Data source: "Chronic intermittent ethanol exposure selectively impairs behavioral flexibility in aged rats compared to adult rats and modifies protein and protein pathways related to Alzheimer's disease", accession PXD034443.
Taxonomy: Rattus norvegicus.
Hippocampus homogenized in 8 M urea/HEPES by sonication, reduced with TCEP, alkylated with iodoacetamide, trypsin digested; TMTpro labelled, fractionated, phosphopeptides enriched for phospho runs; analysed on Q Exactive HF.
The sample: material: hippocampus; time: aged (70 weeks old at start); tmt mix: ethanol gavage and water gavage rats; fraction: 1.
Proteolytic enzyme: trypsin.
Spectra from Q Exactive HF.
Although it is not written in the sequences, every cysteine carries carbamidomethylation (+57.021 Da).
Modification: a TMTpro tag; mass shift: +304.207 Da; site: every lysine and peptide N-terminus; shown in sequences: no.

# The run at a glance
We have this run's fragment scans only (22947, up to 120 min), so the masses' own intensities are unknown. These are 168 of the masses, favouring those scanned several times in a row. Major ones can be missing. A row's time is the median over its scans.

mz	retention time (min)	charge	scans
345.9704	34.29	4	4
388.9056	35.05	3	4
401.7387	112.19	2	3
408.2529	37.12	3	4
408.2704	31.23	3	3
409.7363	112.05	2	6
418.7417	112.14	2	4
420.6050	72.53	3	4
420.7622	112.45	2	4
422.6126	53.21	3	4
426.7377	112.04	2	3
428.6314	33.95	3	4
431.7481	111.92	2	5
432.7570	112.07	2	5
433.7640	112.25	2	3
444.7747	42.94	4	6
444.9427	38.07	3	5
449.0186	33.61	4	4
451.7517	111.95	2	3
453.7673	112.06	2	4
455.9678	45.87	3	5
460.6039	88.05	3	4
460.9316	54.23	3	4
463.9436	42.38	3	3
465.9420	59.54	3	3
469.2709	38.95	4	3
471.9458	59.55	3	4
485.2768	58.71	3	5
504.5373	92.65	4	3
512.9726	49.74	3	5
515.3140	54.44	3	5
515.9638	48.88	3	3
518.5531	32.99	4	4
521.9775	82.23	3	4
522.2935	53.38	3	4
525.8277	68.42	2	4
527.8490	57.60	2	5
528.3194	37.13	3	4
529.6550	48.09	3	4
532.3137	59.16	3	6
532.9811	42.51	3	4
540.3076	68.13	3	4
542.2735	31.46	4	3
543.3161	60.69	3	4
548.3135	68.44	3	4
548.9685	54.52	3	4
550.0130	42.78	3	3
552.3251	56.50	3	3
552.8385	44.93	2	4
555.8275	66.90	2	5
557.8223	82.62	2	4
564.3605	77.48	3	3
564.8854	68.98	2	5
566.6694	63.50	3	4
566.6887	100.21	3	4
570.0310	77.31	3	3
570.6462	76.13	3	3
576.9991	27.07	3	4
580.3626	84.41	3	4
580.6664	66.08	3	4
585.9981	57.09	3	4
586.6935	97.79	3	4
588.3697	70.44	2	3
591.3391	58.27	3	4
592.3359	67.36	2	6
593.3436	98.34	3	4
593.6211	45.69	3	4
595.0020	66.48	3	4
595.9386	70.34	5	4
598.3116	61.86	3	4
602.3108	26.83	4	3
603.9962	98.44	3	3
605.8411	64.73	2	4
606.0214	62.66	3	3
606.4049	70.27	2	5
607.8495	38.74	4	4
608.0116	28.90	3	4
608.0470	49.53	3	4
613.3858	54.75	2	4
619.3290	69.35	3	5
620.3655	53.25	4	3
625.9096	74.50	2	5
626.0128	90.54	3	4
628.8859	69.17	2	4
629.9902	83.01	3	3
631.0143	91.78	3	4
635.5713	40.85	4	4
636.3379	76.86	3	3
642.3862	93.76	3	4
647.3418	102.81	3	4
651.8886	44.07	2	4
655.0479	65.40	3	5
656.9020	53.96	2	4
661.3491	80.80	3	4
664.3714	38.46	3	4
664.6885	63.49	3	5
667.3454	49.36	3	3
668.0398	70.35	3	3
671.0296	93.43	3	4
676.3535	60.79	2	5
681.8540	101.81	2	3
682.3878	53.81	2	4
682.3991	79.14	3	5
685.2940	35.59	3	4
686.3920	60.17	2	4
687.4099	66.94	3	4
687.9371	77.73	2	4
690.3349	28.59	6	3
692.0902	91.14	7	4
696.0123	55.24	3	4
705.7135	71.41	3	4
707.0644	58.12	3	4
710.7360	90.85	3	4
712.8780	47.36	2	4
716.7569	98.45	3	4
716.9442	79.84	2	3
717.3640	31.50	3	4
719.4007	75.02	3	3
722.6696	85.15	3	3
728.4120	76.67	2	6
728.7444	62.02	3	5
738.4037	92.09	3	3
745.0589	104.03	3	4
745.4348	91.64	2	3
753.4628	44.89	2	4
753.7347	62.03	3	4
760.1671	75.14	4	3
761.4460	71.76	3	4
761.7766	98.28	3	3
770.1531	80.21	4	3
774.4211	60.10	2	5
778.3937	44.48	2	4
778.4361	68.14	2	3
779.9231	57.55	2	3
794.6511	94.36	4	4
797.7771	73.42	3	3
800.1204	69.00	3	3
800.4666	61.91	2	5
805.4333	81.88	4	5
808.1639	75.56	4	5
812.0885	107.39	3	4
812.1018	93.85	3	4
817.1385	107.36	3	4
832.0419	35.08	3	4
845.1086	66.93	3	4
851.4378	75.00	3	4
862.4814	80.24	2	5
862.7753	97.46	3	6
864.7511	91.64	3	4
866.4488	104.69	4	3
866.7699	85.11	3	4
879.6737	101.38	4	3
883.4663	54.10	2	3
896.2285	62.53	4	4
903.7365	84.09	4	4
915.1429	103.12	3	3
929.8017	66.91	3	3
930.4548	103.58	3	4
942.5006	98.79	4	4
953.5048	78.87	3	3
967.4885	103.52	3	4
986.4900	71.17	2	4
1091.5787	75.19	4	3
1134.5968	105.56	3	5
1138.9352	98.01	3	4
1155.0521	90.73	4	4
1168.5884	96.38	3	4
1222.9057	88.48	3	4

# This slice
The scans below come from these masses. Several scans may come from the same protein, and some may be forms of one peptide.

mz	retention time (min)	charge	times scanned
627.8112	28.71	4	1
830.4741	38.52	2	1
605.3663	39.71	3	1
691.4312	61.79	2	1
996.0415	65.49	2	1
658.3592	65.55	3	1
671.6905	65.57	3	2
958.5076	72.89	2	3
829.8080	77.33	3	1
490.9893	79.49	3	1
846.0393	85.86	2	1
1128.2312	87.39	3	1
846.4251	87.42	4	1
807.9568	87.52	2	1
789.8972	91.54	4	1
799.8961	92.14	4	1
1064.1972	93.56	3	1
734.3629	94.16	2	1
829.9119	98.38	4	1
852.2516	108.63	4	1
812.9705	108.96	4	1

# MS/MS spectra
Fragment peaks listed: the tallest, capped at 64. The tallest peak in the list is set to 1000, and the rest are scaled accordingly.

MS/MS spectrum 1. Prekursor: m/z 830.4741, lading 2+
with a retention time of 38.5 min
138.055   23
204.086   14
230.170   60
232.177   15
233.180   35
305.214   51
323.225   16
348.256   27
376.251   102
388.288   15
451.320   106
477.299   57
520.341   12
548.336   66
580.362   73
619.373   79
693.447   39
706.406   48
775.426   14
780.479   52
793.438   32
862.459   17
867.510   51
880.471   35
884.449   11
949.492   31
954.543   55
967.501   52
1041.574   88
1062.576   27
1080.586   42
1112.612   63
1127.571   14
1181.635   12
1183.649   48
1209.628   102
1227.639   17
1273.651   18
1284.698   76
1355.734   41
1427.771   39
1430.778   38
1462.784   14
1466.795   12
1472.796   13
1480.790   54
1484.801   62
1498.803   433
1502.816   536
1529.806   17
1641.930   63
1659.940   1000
Ion assignments:
p: 1659.94
y1: 451.32
b1: 376.25
b10: 1209.63
y7: 1041.57
b4: 619.37
y10: 1284.70
y2: 580.36
b3: 548.34
y8: 1112.61
b2: 477.30
y6: 954.54
b8: 967.50
y4: 780.48
y5: 867.51
tag ion: 305.21
b5: 706.41
y9: 1183.65
b9: 1080.59
y3: 693.45
b7: 880.47
b6: 793.44
b8-18: 949.49
b9-18: 1062.58
a1: 348.26
b7-18: 862.46
b6-18: 775.43
a3: 520.34
a10: 1181.64
Peptide matches:
* ATAASSSSLEK (99%)
Protein: Actin, cytoplasmic 2 (Actg1, P63259) (or a close relative)

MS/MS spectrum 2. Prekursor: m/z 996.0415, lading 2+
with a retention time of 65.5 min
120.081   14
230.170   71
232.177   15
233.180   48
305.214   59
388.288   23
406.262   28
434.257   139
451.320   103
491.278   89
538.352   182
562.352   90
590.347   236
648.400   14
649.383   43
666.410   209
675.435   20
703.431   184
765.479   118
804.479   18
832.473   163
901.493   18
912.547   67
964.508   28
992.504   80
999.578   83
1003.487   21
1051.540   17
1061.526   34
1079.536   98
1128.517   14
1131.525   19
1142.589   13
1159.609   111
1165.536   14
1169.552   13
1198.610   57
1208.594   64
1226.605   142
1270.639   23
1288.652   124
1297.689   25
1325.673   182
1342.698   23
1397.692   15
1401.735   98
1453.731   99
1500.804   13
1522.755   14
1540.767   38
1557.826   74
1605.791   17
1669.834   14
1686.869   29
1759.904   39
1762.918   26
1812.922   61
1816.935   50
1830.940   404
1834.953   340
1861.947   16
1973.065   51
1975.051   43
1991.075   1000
Ion assignments:
p: 1991.08
b3: 590.35
y3: 666.41
b4: 703.43
b9: 1325.67
y2: 538.35
b5: 832.47
b8: 1226.61
b1: 434.26
y8: 1288.65
y4: 765.48
y7: 1159.61
y1: 451.32
b10: 1453.73
b7: 1079.54
y9: 1401.74
a3: 562.35
b2: 491.28
y6: 999.58
b6: 992.50
y11: 1557.83
y5: 912.55
b8-18: 1208.59
tag ion: 305.21
a8: 1198.61
y3-17: 649.38
b11: 1540.77
b7-18: 1061.53
a6: 964.51
a1: 406.26
y8-18: 1270.64
a4: 675.44
a5: 804.48
a7: 1051.54
b11-18: 1522.76
y3-18: 648.40
immonium F: 120.08
y7-17: 1142.59
y10: 1500.80
Peptide matches:
* EGVIECSFVQSK (99%)
Protein: Malate dehydrogenase, mitochondrial (Mdh2, P04636)

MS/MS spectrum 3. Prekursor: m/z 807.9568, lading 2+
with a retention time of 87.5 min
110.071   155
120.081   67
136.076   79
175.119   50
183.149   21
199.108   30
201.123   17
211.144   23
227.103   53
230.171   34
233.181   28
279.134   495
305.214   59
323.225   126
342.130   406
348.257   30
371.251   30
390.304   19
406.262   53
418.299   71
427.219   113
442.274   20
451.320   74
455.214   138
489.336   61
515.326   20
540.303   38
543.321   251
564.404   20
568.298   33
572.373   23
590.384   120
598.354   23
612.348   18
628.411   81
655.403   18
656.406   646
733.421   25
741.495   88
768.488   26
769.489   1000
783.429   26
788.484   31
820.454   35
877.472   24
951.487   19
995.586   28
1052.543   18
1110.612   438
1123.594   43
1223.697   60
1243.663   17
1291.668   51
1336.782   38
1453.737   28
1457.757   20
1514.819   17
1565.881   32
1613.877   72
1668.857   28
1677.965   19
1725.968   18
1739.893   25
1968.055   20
Ion assignments:
b4: 769.49
b3: 656.41
y2: 279.13
b7: 1110.61
internal PED: 342.13
b2: 543.32
immonium H: 110.07
internal IPED: 455.21
a4: 741.50
a3: 628.41
immonium Y: 136.08
b8: 1223.70
tag ion: 305.21
internal PE: 227.10
b1: 406.26
b9: 1336.78
internal PEDIL: 568.30
internal PE-28: 199.11
b6: 995.59
internal IP: 211.14
internal IP-28: 183.15
a2: 515.33
b8(2+): 612.35
Peptide matches:
* THLIPEDILPY (99%)
Protein: Roundabout homolog 1 (Robo1, O55005)

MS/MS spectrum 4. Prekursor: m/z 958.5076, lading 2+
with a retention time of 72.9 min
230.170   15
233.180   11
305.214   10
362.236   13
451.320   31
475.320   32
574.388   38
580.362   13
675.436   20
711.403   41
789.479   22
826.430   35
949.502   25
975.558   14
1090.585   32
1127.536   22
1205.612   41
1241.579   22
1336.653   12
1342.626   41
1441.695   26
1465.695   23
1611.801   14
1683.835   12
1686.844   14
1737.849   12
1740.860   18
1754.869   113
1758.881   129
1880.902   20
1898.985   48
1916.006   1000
Ion assignments:
p: 1916.01
y3: 711.40
y8: 1342.63
b8: 1205.61
b3: 574.39
y4: 826.43
b2: 475.32
b7: 1090.59
y1: 451.32
y9: 1441.70
p-18(2+): 949.50
b10: 1465.70
b5: 789.48
y7: 1241.58
y6: 1127.54
b4: 675.44
b6: 975.56
b1: 362.24
y2: 580.36
b9: 1336.65
tag ion: 305.21
Peptide matches:
* GIVTNWDDMEK (99%)
Protein: Actin, cytoplasmic 2 (Actg1, P63259) (or a close relative)

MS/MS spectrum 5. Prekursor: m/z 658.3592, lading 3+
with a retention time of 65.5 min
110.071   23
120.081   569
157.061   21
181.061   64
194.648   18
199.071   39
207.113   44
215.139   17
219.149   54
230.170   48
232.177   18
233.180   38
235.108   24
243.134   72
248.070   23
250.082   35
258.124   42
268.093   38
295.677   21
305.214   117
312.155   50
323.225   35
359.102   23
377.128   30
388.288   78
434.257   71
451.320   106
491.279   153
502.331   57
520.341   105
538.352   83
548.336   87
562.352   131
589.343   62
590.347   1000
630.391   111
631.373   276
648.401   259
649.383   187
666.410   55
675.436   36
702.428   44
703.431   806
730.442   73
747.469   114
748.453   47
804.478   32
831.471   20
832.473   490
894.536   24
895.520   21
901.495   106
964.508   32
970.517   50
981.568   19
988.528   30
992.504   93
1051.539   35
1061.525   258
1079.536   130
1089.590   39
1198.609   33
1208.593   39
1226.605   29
Ion assignments: no assignments
Peptide matches: unidentified

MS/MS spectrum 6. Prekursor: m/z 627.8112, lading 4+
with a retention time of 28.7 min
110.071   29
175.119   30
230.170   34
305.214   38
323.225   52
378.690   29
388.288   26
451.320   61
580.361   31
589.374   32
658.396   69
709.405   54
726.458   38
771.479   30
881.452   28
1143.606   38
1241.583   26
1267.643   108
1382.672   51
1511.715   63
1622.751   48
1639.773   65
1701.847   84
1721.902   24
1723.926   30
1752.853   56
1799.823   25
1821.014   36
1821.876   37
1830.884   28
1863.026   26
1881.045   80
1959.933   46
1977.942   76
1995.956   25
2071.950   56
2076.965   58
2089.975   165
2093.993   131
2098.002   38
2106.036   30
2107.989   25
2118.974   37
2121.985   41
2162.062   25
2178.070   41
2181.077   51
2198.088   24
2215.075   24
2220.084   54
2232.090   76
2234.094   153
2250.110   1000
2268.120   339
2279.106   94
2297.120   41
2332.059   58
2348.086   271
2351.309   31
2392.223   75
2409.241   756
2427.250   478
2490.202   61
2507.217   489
Ion assignments:
y8: 1267.64
b12-98: 1701.85
b3-98: 658.40
y11: 1639.77
y10: 1511.72
y1: 451.32
y12: 1752.85
y3: 709.41
y9: 1382.67
y11-17: 1622.75
b14-98: 1959.93
b7-98: 1143.61
tag ion: 305.21
y13-98: 1821.88
b2: 589.37
y2: 580.36
b4-98: 771.48
b3(2+): 378.69
y5: 881.45
b13-98: 1830.88
b7: 1241.58
b12: 1799.82
Peptide matches:
* QRS[+79.9663]IQEDTERGDEEK (98%)
Protein: EH domain binding protein 1 (Ehbp1, F1LVX2)

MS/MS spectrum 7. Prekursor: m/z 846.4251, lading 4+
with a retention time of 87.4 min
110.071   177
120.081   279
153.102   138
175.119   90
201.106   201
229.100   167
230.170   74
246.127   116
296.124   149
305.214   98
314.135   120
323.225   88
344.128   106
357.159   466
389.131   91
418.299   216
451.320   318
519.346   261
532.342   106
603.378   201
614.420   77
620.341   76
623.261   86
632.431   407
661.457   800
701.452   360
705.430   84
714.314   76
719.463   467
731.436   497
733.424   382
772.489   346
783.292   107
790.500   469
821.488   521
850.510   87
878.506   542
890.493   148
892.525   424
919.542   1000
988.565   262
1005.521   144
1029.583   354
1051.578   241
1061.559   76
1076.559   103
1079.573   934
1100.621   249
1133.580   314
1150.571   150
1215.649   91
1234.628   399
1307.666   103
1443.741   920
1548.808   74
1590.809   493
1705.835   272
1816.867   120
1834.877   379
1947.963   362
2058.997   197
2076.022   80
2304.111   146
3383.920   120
Ion assignments:
b6: 919.54
b7: 1079.57
y10: 1443.74
y3: 661.46
y4: 821.49
y11: 1590.81
b5: 790.50
b4: 719.46
internal PMQ: 357.16
y5: 892.53
b3: 632.43
y13: 1834.88
y14: 1947.96
b4-18: 701.45
y6: 1029.58
b5-18: 772.49
y1: 451.32
immonium F: 120.08
y12: 1705.84
b2: 519.35
y7: 1100.62
a7: 1051.58
b1: 418.30
internal PM-28: 201.11
y15-17: 2059.00
immonium H: 110.07
internal PM: 229.10
y17: 2304.11
y13-18: 1816.87
internal PMD: 344.13
b9: 1307.67
tag ion: 305.21
internal CPM: 389.13
y8: 1215.65
internal PMDAHA: 623.26
y15: 2076.02
b3-18: 614.42
internal PMQLED: 714.31
b7-18: 1061.56
b11: 1548.81
Peptide matches:
* LTISAECPMQLEDFPMDAHACPLK (99%)
Protein: Gamma-aminobutyric acid receptor subunit alpha-5 (Gabra5, P19969)

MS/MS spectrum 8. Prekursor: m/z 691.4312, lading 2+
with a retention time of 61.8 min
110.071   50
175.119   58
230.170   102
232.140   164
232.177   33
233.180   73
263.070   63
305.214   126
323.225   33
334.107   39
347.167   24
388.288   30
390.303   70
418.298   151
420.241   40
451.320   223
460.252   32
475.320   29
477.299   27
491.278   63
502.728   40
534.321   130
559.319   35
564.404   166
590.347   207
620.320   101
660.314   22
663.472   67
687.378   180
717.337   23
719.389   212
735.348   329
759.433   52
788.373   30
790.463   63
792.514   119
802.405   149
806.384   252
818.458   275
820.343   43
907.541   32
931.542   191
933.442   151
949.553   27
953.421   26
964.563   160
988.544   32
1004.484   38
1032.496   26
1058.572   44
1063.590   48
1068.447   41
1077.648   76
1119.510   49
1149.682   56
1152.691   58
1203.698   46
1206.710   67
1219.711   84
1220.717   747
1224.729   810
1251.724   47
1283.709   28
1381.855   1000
Ion assignments:
p: 1381.86
b5: 818.46
y1: 451.32
b4: 719.39
b3: 590.35
b6: 931.54
y2: 564.40
y6: 964.56
b1: 418.30
tag ion: 305.21
y4: 792.51
a1: 390.30
y3: 663.47
a5: 790.46
y5: 907.54
b2: 475.32
Peptide matches:
* LGDEVLK (99%)
Protein: NBAS subunit of NRZ tethering complex (Nbas, F1M0U5)

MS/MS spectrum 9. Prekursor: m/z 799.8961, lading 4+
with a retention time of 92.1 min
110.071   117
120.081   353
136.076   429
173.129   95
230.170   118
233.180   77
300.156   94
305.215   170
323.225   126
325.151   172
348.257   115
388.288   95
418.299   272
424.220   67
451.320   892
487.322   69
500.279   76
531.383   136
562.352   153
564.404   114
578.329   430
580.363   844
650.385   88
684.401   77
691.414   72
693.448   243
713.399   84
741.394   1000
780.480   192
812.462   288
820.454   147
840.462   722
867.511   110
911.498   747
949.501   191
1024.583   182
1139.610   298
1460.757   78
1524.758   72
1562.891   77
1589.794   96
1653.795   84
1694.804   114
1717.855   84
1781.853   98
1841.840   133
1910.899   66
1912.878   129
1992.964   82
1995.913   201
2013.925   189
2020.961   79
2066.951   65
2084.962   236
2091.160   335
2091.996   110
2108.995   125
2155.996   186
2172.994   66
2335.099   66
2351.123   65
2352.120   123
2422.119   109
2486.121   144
Relative to scan 1, this peptide measures about 1536.62 Da heavier. Shared peaks include scan 1's y1, y2, y3, y4 and y5. Shifted by that mass: scan 1's b1 to 1912.88 (b13 here), b2 to 2013.93 (b14 here), b3 to 2084.96 (b15 here), b4 to 2156.00 (b16 here).
Ion assignments:
b3: 741.39
y1: 451.32
y2: 580.36
b5: 911.50
b4: 840.46
b2: 578.33
immonium Y: 136.08
immonium F: 120.08
b7: 1139.61
a4: 812.46
b1: 418.30
y3: 693.45
b15: 2084.96
b14-18: 1995.91
y4: 780.48
b14: 2013.93
b16: 2156.00
b6: 1024.58
tag ion: 305.22
y2-18: 562.35
b20-18: 2486.12
b12: 1841.84
b13: 1912.88
y17-64: 2109.00
b11: 1694.80
y5: 867.51
b16-64: 2092.00
y14: 1781.85
y13-64: 1589.79
internal ALD: 300.16
y14-64: 1717.86
a3: 713.40
y13: 1653.80
b15-64: 2020.96
y15: 1910.90
y17: 2172.99
b15-18: 2066.95
Peptide matches:
* LCYVALDFEQEM[+15.9949]ATAASSSSLEK with a sodium ion in place of a proton (+21.982 Da); the site is not settled (90%)
Protein: Actin, cytoplasmic 2 (Actg1, P63259) (or a close relative)

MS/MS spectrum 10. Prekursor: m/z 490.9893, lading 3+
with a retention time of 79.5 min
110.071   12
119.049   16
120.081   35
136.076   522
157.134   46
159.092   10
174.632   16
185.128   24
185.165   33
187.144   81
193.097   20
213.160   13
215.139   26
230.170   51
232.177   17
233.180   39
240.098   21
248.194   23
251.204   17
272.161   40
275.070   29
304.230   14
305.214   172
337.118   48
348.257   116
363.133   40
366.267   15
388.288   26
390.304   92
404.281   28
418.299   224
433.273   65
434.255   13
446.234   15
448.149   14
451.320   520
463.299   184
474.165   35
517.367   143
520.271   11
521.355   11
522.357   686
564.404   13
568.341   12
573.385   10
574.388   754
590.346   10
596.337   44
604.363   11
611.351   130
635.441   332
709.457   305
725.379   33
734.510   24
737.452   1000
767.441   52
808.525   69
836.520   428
Ion assignments:
b4: 737.45
b3: 574.39
y2: 522.36
immonium Y: 136.08
y1: 451.32
b5: 836.52
y3: 635.44
a4: 709.46
b1: 418.30
tag ion: 305.21
b2: 517.37
a1: 390.30
a5: 808.53
internal LA-28: 157.13
internal VL-28: 185.17
internal LA: 185.13
y4: 734.51
internal VL: 213.16
Peptide matches:
* IVGYVLAK (99%)
Protein: N-terminal amino-acid N(alpha)-acetyltransferase NatA (Txnl4a, A0ABK0LCJ6)

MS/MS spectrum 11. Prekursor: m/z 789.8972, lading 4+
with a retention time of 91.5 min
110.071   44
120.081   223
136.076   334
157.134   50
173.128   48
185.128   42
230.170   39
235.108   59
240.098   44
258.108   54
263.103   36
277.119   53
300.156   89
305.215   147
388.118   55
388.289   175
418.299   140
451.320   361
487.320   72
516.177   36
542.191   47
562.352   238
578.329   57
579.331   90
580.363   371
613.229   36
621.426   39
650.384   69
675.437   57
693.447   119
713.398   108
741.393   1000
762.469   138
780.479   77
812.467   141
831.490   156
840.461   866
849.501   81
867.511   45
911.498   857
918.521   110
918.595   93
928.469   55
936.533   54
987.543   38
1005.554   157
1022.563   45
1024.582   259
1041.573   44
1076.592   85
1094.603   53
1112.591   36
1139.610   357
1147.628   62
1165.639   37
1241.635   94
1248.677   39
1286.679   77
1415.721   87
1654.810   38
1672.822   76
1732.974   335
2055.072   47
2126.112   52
Ion assignments: no assignments
Peptide matches: unassigned

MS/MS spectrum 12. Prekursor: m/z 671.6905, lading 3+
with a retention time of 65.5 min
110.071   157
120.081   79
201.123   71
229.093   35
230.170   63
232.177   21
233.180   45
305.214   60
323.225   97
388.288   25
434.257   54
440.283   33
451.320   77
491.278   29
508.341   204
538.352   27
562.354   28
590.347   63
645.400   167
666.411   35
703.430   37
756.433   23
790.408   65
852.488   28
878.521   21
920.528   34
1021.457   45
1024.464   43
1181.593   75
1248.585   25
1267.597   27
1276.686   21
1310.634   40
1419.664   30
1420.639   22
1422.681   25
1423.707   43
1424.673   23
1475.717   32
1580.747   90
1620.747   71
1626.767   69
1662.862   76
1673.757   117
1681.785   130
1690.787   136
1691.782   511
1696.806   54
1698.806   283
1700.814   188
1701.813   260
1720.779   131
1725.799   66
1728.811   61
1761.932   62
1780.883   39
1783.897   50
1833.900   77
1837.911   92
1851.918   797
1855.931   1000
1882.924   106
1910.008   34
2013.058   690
Ion assignments:
p: 2013.06
immonium F: 120.08
y1: 451.32
y11(2+): 790.41
b3: 590.35
tag ion: 305.21
b1: 434.26
y9: 1423.71
y8: 1310.63
b4: 703.43
y3: 666.41
b10: 1475.72
b2: 491.28
a3: 562.35
y2: 538.35
b8: 1248.59
Peptide matches:
* EGVIECSFVQSK plus a sodium ion in place of a proton (+21.982 Da), site not determined (40%)
Protein: Malate dehydrogenase, mitochondrial (Mdh2, P04636), if the peptide is right

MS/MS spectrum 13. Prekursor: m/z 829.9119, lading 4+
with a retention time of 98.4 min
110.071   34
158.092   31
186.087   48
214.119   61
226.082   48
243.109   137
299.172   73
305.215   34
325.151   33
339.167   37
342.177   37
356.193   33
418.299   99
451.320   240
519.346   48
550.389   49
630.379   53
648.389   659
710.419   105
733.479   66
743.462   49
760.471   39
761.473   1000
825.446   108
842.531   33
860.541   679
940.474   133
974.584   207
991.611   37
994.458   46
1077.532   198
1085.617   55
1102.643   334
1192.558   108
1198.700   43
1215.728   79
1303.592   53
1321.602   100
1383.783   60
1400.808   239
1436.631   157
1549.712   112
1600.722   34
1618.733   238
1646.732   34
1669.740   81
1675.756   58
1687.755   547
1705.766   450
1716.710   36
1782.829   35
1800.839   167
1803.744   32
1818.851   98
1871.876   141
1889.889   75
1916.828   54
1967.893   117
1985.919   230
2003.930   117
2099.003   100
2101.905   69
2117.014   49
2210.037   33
Ion assignments:
b4: 761.47
b5: 860.54
b3: 648.39
y12-98: 1705.77
b7: 1102.64
y1: 451.32
b10: 1400.81
y11-98: 1618.73
b6: 974.58
y6: 1077.53
y9: 1436.63
internal NQ: 243.11
y5: 940.47
y15-98: 2003.93
y10: 1549.71
y7: 1192.56
y4: 825.45
y3: 710.42
y8: 1321.60
b1: 418.30
y13-98: 1818.85
b8: 1215.73
y14-98: 1889.89
internal LNA: 299.17
y15: 2101.91
a4: 733.48
internal VN: 214.12
b10-17: 1383.78
b7-17: 1085.62
y13: 1916.83
y8-18: 1303.59
b3-18: 630.38
y2: 550.39
y16-98: 2117.01
b4-18: 743.46
b2: 519.35
internal NA: 186.09
b8-17: 1198.70
internal VNQ: 342.18
y11: 1716.71
immonium H: 110.07
tag ion: 305.22
internal NQL: 356.19
b5-18: 842.53
y12: 1803.74
internal NA-28: 158.09
Peptide matches:
* ITEIVNQLNALSS[+79.9663]LDEDHDDCVK (85%)
* ITEIVNQLNALS[+79.9663]SLDEDHDDCVK (10%)
Protein: EH domain binding protein 1 (Ehbp1, F1LVX2)

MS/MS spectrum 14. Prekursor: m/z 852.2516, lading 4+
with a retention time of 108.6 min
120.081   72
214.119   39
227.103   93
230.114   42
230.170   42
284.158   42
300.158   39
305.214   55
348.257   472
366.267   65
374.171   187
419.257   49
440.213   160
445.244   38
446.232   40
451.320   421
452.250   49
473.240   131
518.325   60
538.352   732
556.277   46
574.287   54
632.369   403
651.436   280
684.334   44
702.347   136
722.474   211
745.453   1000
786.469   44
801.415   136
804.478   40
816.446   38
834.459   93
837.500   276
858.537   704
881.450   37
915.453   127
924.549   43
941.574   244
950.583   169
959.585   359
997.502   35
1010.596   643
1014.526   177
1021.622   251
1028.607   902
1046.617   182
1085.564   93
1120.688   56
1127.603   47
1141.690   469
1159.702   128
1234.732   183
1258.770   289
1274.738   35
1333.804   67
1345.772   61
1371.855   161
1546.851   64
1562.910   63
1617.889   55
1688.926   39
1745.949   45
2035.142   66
Ion assignments:
b4: 745.45
b7-18: 1028.61
y2: 538.35
b5: 858.54
b8-18: 1141.69
y1: 451.32
b3: 632.37
b6: 959.59
b9: 1258.77
y3: 651.44
y5: 837.50
y7: 1021.62
b6-18: 941.57
y4: 722.47
internal PEF: 374.17
y9: 1234.73
b7: 1046.62
y6: 950.58
b10: 1371.86
internal PEFVTQ: 702.35
internal PEFV: 473.24
b8: 1159.70
internal PE: 227.10
immonium F: 120.08
y10: 1333.80
y16: 2035.14
y12: 1562.91
b2: 518.33
y8: 1120.69
tag ion: 305.21
internal PEFVT: 574.29
b1: 419.26
internal TQ: 230.11
internal VN: 214.12
y21(2+): 1274.74
Peptide matches:
* NVNLLTSIVIPEFVTQVNVALDALSK (99%)
Protein: Catenin alpha 3 (Ctnna3, A0A0G2JX81)

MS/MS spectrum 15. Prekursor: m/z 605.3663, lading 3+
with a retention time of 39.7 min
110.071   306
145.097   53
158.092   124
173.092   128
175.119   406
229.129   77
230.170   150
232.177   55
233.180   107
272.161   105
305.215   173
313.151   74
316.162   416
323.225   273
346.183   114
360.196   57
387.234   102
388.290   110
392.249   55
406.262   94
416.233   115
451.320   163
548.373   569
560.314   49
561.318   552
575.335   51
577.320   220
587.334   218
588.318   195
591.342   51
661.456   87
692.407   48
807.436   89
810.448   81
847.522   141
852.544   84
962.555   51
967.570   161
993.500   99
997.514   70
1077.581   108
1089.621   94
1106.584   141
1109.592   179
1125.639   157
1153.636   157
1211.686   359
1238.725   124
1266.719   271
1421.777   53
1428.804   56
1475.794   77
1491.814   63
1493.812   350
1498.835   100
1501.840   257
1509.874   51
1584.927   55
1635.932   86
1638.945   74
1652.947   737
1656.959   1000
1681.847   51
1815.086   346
Ion assignments:
y2: 548.37
b6: 1266.72
b5(2+): 577.32
tag ion: 305.22
y1: 451.32
b3: 967.57
a5: 1125.64
b5: 1153.64
y5: 847.52
a6: 1238.73
y7: 1077.58
y3: 661.46
b2: 852.54
y6: 962.56
Peptide matches:
* KDDGELPK (99%)
Protein: Roundabout homolog 1 (Robo1, O55005)

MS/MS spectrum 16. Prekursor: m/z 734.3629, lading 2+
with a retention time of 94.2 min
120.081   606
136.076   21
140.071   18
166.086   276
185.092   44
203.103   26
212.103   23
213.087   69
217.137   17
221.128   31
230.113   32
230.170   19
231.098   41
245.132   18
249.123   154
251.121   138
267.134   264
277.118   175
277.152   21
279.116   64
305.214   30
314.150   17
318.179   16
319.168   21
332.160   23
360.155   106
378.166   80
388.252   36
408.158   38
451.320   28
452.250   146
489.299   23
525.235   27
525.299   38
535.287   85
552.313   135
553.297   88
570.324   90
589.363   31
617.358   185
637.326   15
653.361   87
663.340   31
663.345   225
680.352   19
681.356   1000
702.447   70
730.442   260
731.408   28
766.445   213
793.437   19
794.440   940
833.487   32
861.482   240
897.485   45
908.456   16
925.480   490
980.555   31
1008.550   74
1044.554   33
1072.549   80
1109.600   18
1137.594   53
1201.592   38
Ion assignments:
b3: 681.36
b4: 794.44
immonium F: 120.08
b5: 925.48
y1: 166.09
y2: 267.13
b4-64: 730.44
b5-64: 861.48
b3-18: 663.35
a4: 766.45
b3-64: 617.36
internal FE: 277.12
y2-18: 249.12
b1: 452.25
internal MF-28: 251.12
b2: 553.30
a3: 653.36
b2-18: 535.29
y3-18: 378.17
b6: 1072.55
b6-64: 1008.55
internal ET-18: 213.09
internal MF: 279.12
b7-64: 1137.59
a5: 897.49
internal ET: 231.10
internal MFE: 408.16
b7: 1201.59
a2: 525.30
a6: 1044.55
internal TQ: 230.11
tag ion: 305.21
y4-18: 525.24
internal ET-28: 203.10
internal TQ-18: 212.10
b2-64: 489.30
internal IM: 245.13
internal IM-28: 217.14
b5-17: 908.46
Peptide matches:
* M[+15.9949]TQIMFETF (99%)
Protein: Actin, cytoplasmic 2 (Actg1, P63259) (or a close relative)

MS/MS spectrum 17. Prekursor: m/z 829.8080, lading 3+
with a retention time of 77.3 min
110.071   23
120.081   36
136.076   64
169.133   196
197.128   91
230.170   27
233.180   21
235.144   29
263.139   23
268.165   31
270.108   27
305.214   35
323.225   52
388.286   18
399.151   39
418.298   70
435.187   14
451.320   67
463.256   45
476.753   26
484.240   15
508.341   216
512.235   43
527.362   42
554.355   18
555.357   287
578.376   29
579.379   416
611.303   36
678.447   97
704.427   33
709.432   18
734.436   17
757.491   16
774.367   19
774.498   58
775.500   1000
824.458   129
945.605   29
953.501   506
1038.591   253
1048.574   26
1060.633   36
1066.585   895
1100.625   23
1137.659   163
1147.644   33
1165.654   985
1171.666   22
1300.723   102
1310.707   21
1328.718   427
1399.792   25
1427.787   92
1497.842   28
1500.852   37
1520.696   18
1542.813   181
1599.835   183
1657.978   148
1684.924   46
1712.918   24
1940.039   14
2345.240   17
Ion assignments:
y5: 775.50
b8: 1165.65
b7: 1066.59
b6: 953.50
b9: 1328.72
y3: 579.38
b2: 555.36
a7: 1038.59
y2: 508.34
internal PV-28: 169.13
b12: 1599.84
b11: 1542.81
a8: 1137.66
b5: 824.46
a9: 1300.72
y4: 678.45
b10: 1427.79
internal PV: 197.13
b1: 418.30
y1: 451.32
immonium Y: 136.08
a13: 1684.92
internal PGDEL: 512.24
a2: 527.36
internal PGDE: 399.15
y8: 1060.63
internal PGDELV: 611.30
tag ion: 305.21
b8-18: 1147.64
internal GIP: 268.17
y7: 945.61
internal VY-28: 235.14
internal PGD: 270.11
b7-18: 1048.57
a10: 1399.79
b13: 1712.92
internal VY: 263.14
immonium H: 110.07
b9-18: 1310.71
b4: 709.43
internal YVDG: 435.19
Peptide matches:
* LHPGDELVYVDGIPVAGK (99%)
Protein: Membrane-associated guanylate kinase, WW and PDZ domain-containing protein 2 (Magi2, O88382)

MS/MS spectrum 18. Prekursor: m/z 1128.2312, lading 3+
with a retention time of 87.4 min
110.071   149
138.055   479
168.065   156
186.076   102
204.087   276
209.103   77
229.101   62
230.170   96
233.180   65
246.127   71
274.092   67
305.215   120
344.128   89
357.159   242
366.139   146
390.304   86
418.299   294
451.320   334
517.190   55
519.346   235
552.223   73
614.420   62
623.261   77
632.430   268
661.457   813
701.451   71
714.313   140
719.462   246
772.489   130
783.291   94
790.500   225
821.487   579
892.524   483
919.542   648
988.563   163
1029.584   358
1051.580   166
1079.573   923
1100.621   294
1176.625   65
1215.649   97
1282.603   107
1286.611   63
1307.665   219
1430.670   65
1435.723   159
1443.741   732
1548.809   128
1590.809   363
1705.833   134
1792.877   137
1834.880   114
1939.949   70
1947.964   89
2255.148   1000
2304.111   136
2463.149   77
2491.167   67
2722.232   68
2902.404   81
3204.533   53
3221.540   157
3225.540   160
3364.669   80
The same neutral mass as scan 7, at another charge and at about the same time. The peaks in common include that scan's y7, y8, y10, y11, y12, y13, y14 and y17.
Ion assignments:
b7: 1079.57
y3: 661.46
y10: 1443.74
b6: 919.54
y4: 821.49
y5: 892.52
y11: 1590.81
y6: 1029.58
y1: 451.32
b1: 418.30
y7: 1100.62
b3: 632.43
b4: 719.46
internal PMQ: 357.16
b2: 519.35
b5: 790.50
b9: 1307.67
a7: 1051.58
b10: 1435.72
immonium H: 110.07
internal PMQLED: 714.31
b13: 1792.88
y17: 2304.11
y12: 1705.83
b5-18: 772.49
b11: 1548.81
tag ion: 305.22
y13: 1834.88
y8: 1215.65
y14: 1947.96
internal PMD: 344.13
a1: 390.30
internal PMDAHA: 623.26
internal AH: 209.10
internal PMDAH: 552.22
b4-18: 701.45
b14: 1939.95
b21: 2722.23
b19: 2491.17
b8: 1176.63
internal PM: 229.10
b3-18: 614.42
internal CPMQ: 517.19
Peptide matches:
* LTISAECPMQLEDFPMDAHACPLK (99%)
Protein: Gamma-aminobutyric acid receptor subunit alpha-5 (Gabra5, P19969)

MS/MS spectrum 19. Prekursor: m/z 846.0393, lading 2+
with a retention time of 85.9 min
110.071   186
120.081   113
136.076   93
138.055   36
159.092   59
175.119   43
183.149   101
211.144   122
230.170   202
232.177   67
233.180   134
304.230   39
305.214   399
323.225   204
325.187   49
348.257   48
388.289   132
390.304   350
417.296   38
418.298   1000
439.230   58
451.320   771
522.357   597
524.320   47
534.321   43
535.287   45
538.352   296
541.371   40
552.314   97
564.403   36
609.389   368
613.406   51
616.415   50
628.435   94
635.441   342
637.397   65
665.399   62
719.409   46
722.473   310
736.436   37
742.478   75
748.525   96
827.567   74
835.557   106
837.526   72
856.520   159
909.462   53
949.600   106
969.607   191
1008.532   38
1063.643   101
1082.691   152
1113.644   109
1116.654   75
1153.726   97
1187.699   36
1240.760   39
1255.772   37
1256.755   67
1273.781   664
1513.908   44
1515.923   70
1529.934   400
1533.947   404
Ion assignments:
b1: 418.30
y1: 451.32
y9: 1273.78
tag ion: 305.21
y3: 609.39
a1: 390.30
y4: 722.47
y2: 538.35
b6: 969.61
b5: 856.52
b7: 1082.69
internal PL: 211.14
y5: 835.56
y6: 949.60
internal PL-28: 183.15
y7: 1063.64
internal PLNNL: 552.31
b8: 1153.73
b3: 628.44
b4: 742.48
p-17(2+): 837.53
y9-17: 1256.76
y9(2+): 637.40
internal PLNNLL: 665.40
internal PLNN: 439.23
internal PLN: 325.19
b9: 1240.76
y9-18: 1255.77
Peptide matches:
* LPLNNLLASK (99%)
Protein: Gamma-aminobutyric acid receptor subunit alpha-5 (Gabra5, P19969) (or a close relative)

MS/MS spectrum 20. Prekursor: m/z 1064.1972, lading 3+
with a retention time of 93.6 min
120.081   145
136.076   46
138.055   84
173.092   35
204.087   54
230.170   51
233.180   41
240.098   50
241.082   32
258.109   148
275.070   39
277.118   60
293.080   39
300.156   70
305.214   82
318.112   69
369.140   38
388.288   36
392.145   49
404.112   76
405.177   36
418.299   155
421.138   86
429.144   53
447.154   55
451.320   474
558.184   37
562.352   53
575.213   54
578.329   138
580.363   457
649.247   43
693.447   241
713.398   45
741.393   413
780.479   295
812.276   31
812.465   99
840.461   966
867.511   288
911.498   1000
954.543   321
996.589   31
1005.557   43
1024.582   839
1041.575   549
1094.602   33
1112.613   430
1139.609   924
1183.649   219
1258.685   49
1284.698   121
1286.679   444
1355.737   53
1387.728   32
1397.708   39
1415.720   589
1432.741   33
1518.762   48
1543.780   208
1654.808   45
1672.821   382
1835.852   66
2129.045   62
Compared with scan 1, this peptide measures about 1530.64 Da heavier. Shared peaks include scan 1's y3, y4, y5, y6, y7, y8, y9 and y10.
Ion assignments:
b5: 911.50
b4: 840.46
b7: 1139.61
b6: 1024.58
b9: 1415.72
y7: 1041.58
y1: 451.32
y2: 580.36
b8: 1286.68
y8: 1112.61
b3: 741.39
b11: 1672.82
y6: 954.54
y4: 780.48
y5: 867.51
y3: 693.45
y9: 1183.65
b10: 1543.78
b1: 418.30
internal EQ: 258.11
immonium F: 120.08
b2: 578.33
y10: 1284.70
a4: 812.47
internal QEM[+31.9898]: 421.14
tag ion: 305.21
internal ALD: 300.16
b12: 1835.85
internal FE: 277.12
y2-18: 562.35
y11: 1355.74
internal EQ-18: 240.10
a8: 1258.69
internal DFE: 392.15
y12: 1518.76
immonium Y: 136.08
b11-18: 1654.81
a3: 713.40
internal EM[+31.9898]: 293.08
b9-18: 1397.71
internal EM[+31.9898]-18: 275.07
internal FEQ: 405.18
internal AT: 173.09
y8-18: 1094.60
a9: 1387.73
a6: 996.59
Peptide matches:
* LCYVALDFEQEM[+31.9898]ATAASSSSLEK (90%)
Protein: Actin, cytoplasmic 2 (Actg1, P63259) (or a close relative)

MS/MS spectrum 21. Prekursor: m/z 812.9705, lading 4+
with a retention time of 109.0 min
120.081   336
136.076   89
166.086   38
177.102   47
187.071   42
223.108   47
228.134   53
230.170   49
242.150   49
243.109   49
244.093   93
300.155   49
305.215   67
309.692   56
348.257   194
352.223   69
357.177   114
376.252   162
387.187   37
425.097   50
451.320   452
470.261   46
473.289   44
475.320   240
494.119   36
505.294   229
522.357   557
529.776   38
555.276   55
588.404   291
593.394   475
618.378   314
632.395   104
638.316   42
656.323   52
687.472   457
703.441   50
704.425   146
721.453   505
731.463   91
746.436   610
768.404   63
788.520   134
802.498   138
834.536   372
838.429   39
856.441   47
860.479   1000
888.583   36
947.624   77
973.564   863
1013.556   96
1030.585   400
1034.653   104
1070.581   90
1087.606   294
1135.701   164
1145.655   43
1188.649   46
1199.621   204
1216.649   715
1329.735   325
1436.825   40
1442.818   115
Ion assignments:
b5: 860.48
b6: 973.56
b9: 1216.65
b4: 746.44
y2: 522.36
y4: 721.45
y3: 593.39
y1: 451.32
b7: 1030.59
y5: 834.54
b10: 1329.74
b3: 618.38
b8: 1087.61
b2: 505.29
b9-17: 1199.62
a1: 348.26
y8: 1135.70
b1: 376.25
y4-17: 704.43
b11: 1442.82
internal LGGE: 357.18
y7: 1034.65
b7-17: 1013.56
internal GGE: 244.09
b8-17: 1070.58
y6: 947.62
tag ion: 305.22
internal NL: 228.13
y4-18: 703.44
internal QN: 243.11
internal GEL: 300.16
internal IQ: 242.15
a9: 1188.65
internal GE: 187.07
y11: 1436.83
internal SALD: 387.19
Peptide matches:
* AEIQNLGGELIVSALDSVTSLIQAAK (99%)
Protein: Catenin alpha 3 (Ctnna3, A0A0G2JX81)

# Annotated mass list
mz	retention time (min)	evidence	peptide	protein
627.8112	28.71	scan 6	QRS[+79.9663]IQEDTERGDEEK	Ehbp1
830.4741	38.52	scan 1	ATAASSSSLEK	Actg1 (or a close relative)
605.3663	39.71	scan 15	KDDGELPK	Robo1
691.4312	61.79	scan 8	LGDEVLK	Nbas
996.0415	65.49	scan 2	EGVIECSFVQSK	Mdh2
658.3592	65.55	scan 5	no label	-
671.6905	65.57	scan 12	EGVIECSFVQSK with a sodium ion in place of a proton (+21.982 Da); the site is not settled (only a guess)	Mdh2, if the peptide is right
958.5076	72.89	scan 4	GIVTNWDDMEK	Actg1 (or a close relative)
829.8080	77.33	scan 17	LHPGDELVYVDGIPVAGK	Magi2
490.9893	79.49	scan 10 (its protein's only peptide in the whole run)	IVGYVLAK	Txnl4a (rests on one peptide)
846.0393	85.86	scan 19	LPLNNLLASK	Gabra5 (or a close relative)
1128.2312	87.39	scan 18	LTISAECPMQLEDFPMDAHACPLK	Gabra5
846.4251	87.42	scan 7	LTISAECPMQLEDFPMDAHACPLK	Gabra5
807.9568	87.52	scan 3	THLIPEDILPY	Robo1
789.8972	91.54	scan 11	no label	-
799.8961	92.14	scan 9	LCYVALDFEQEM[+15.9949]ATAASSSSLEK plus a sodium ion in place of a proton (+21.982 Da), site not determined	Actg1 (or a close relative)
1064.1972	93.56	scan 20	LCYVALDFEQEM[+31.9898]ATAASSSSLEK	Actg1 (or a close relative)
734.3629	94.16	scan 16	M[+15.9949]TQIMFETF	Actg1 (or a close relative)
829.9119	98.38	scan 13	ITEIVNQLNALSS[+79.9663]LDEDHDDCVK (site uncertain)	Ehbp1
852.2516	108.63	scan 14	NVNLLTSIVIPEFVTQVNVALDALSK	Ctnna3
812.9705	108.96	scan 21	AEIQNLGGELIVSALDSVTSLIQAAK	Ctnna3

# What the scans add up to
- Scans 1, 4, 9, 16 and 20: 4 peptides of Actin, cytoplasmic 2 (Actg1, P63259). These scans cover residues 74-84, 119-127 and 216-238 of its 375 residues. Each could also come from a close relative.
- Scans 3 and 15: 2 peptides of Roundabout homolog 1 (Robo1, O55005). These scans cover residues 297-304 and 1577-1587 of its 1651 residues.
- Scans 6 and 13: 2 peptides of EH domain binding protein 1 (Ehbp1, F1LVX2). These scans cover residues 210-232 and 1032-1046 of its 1227 residues.
- Scans 7, 18 and 19: 2 peptides of Gamma-aminobutyric acid receptor subunit alpha-5 (Gabra5, P19969). These scans cover residues 118-127 and 167-190 of its 464 residues. 1 of the peptides could also come from a close relative.
- Scans 14 and 21: 2 peptides of Catenin alpha 3 (Ctnna3, A0A0G2JX81). These scans cover residues 589-614 and 806-831 of its 914 residues.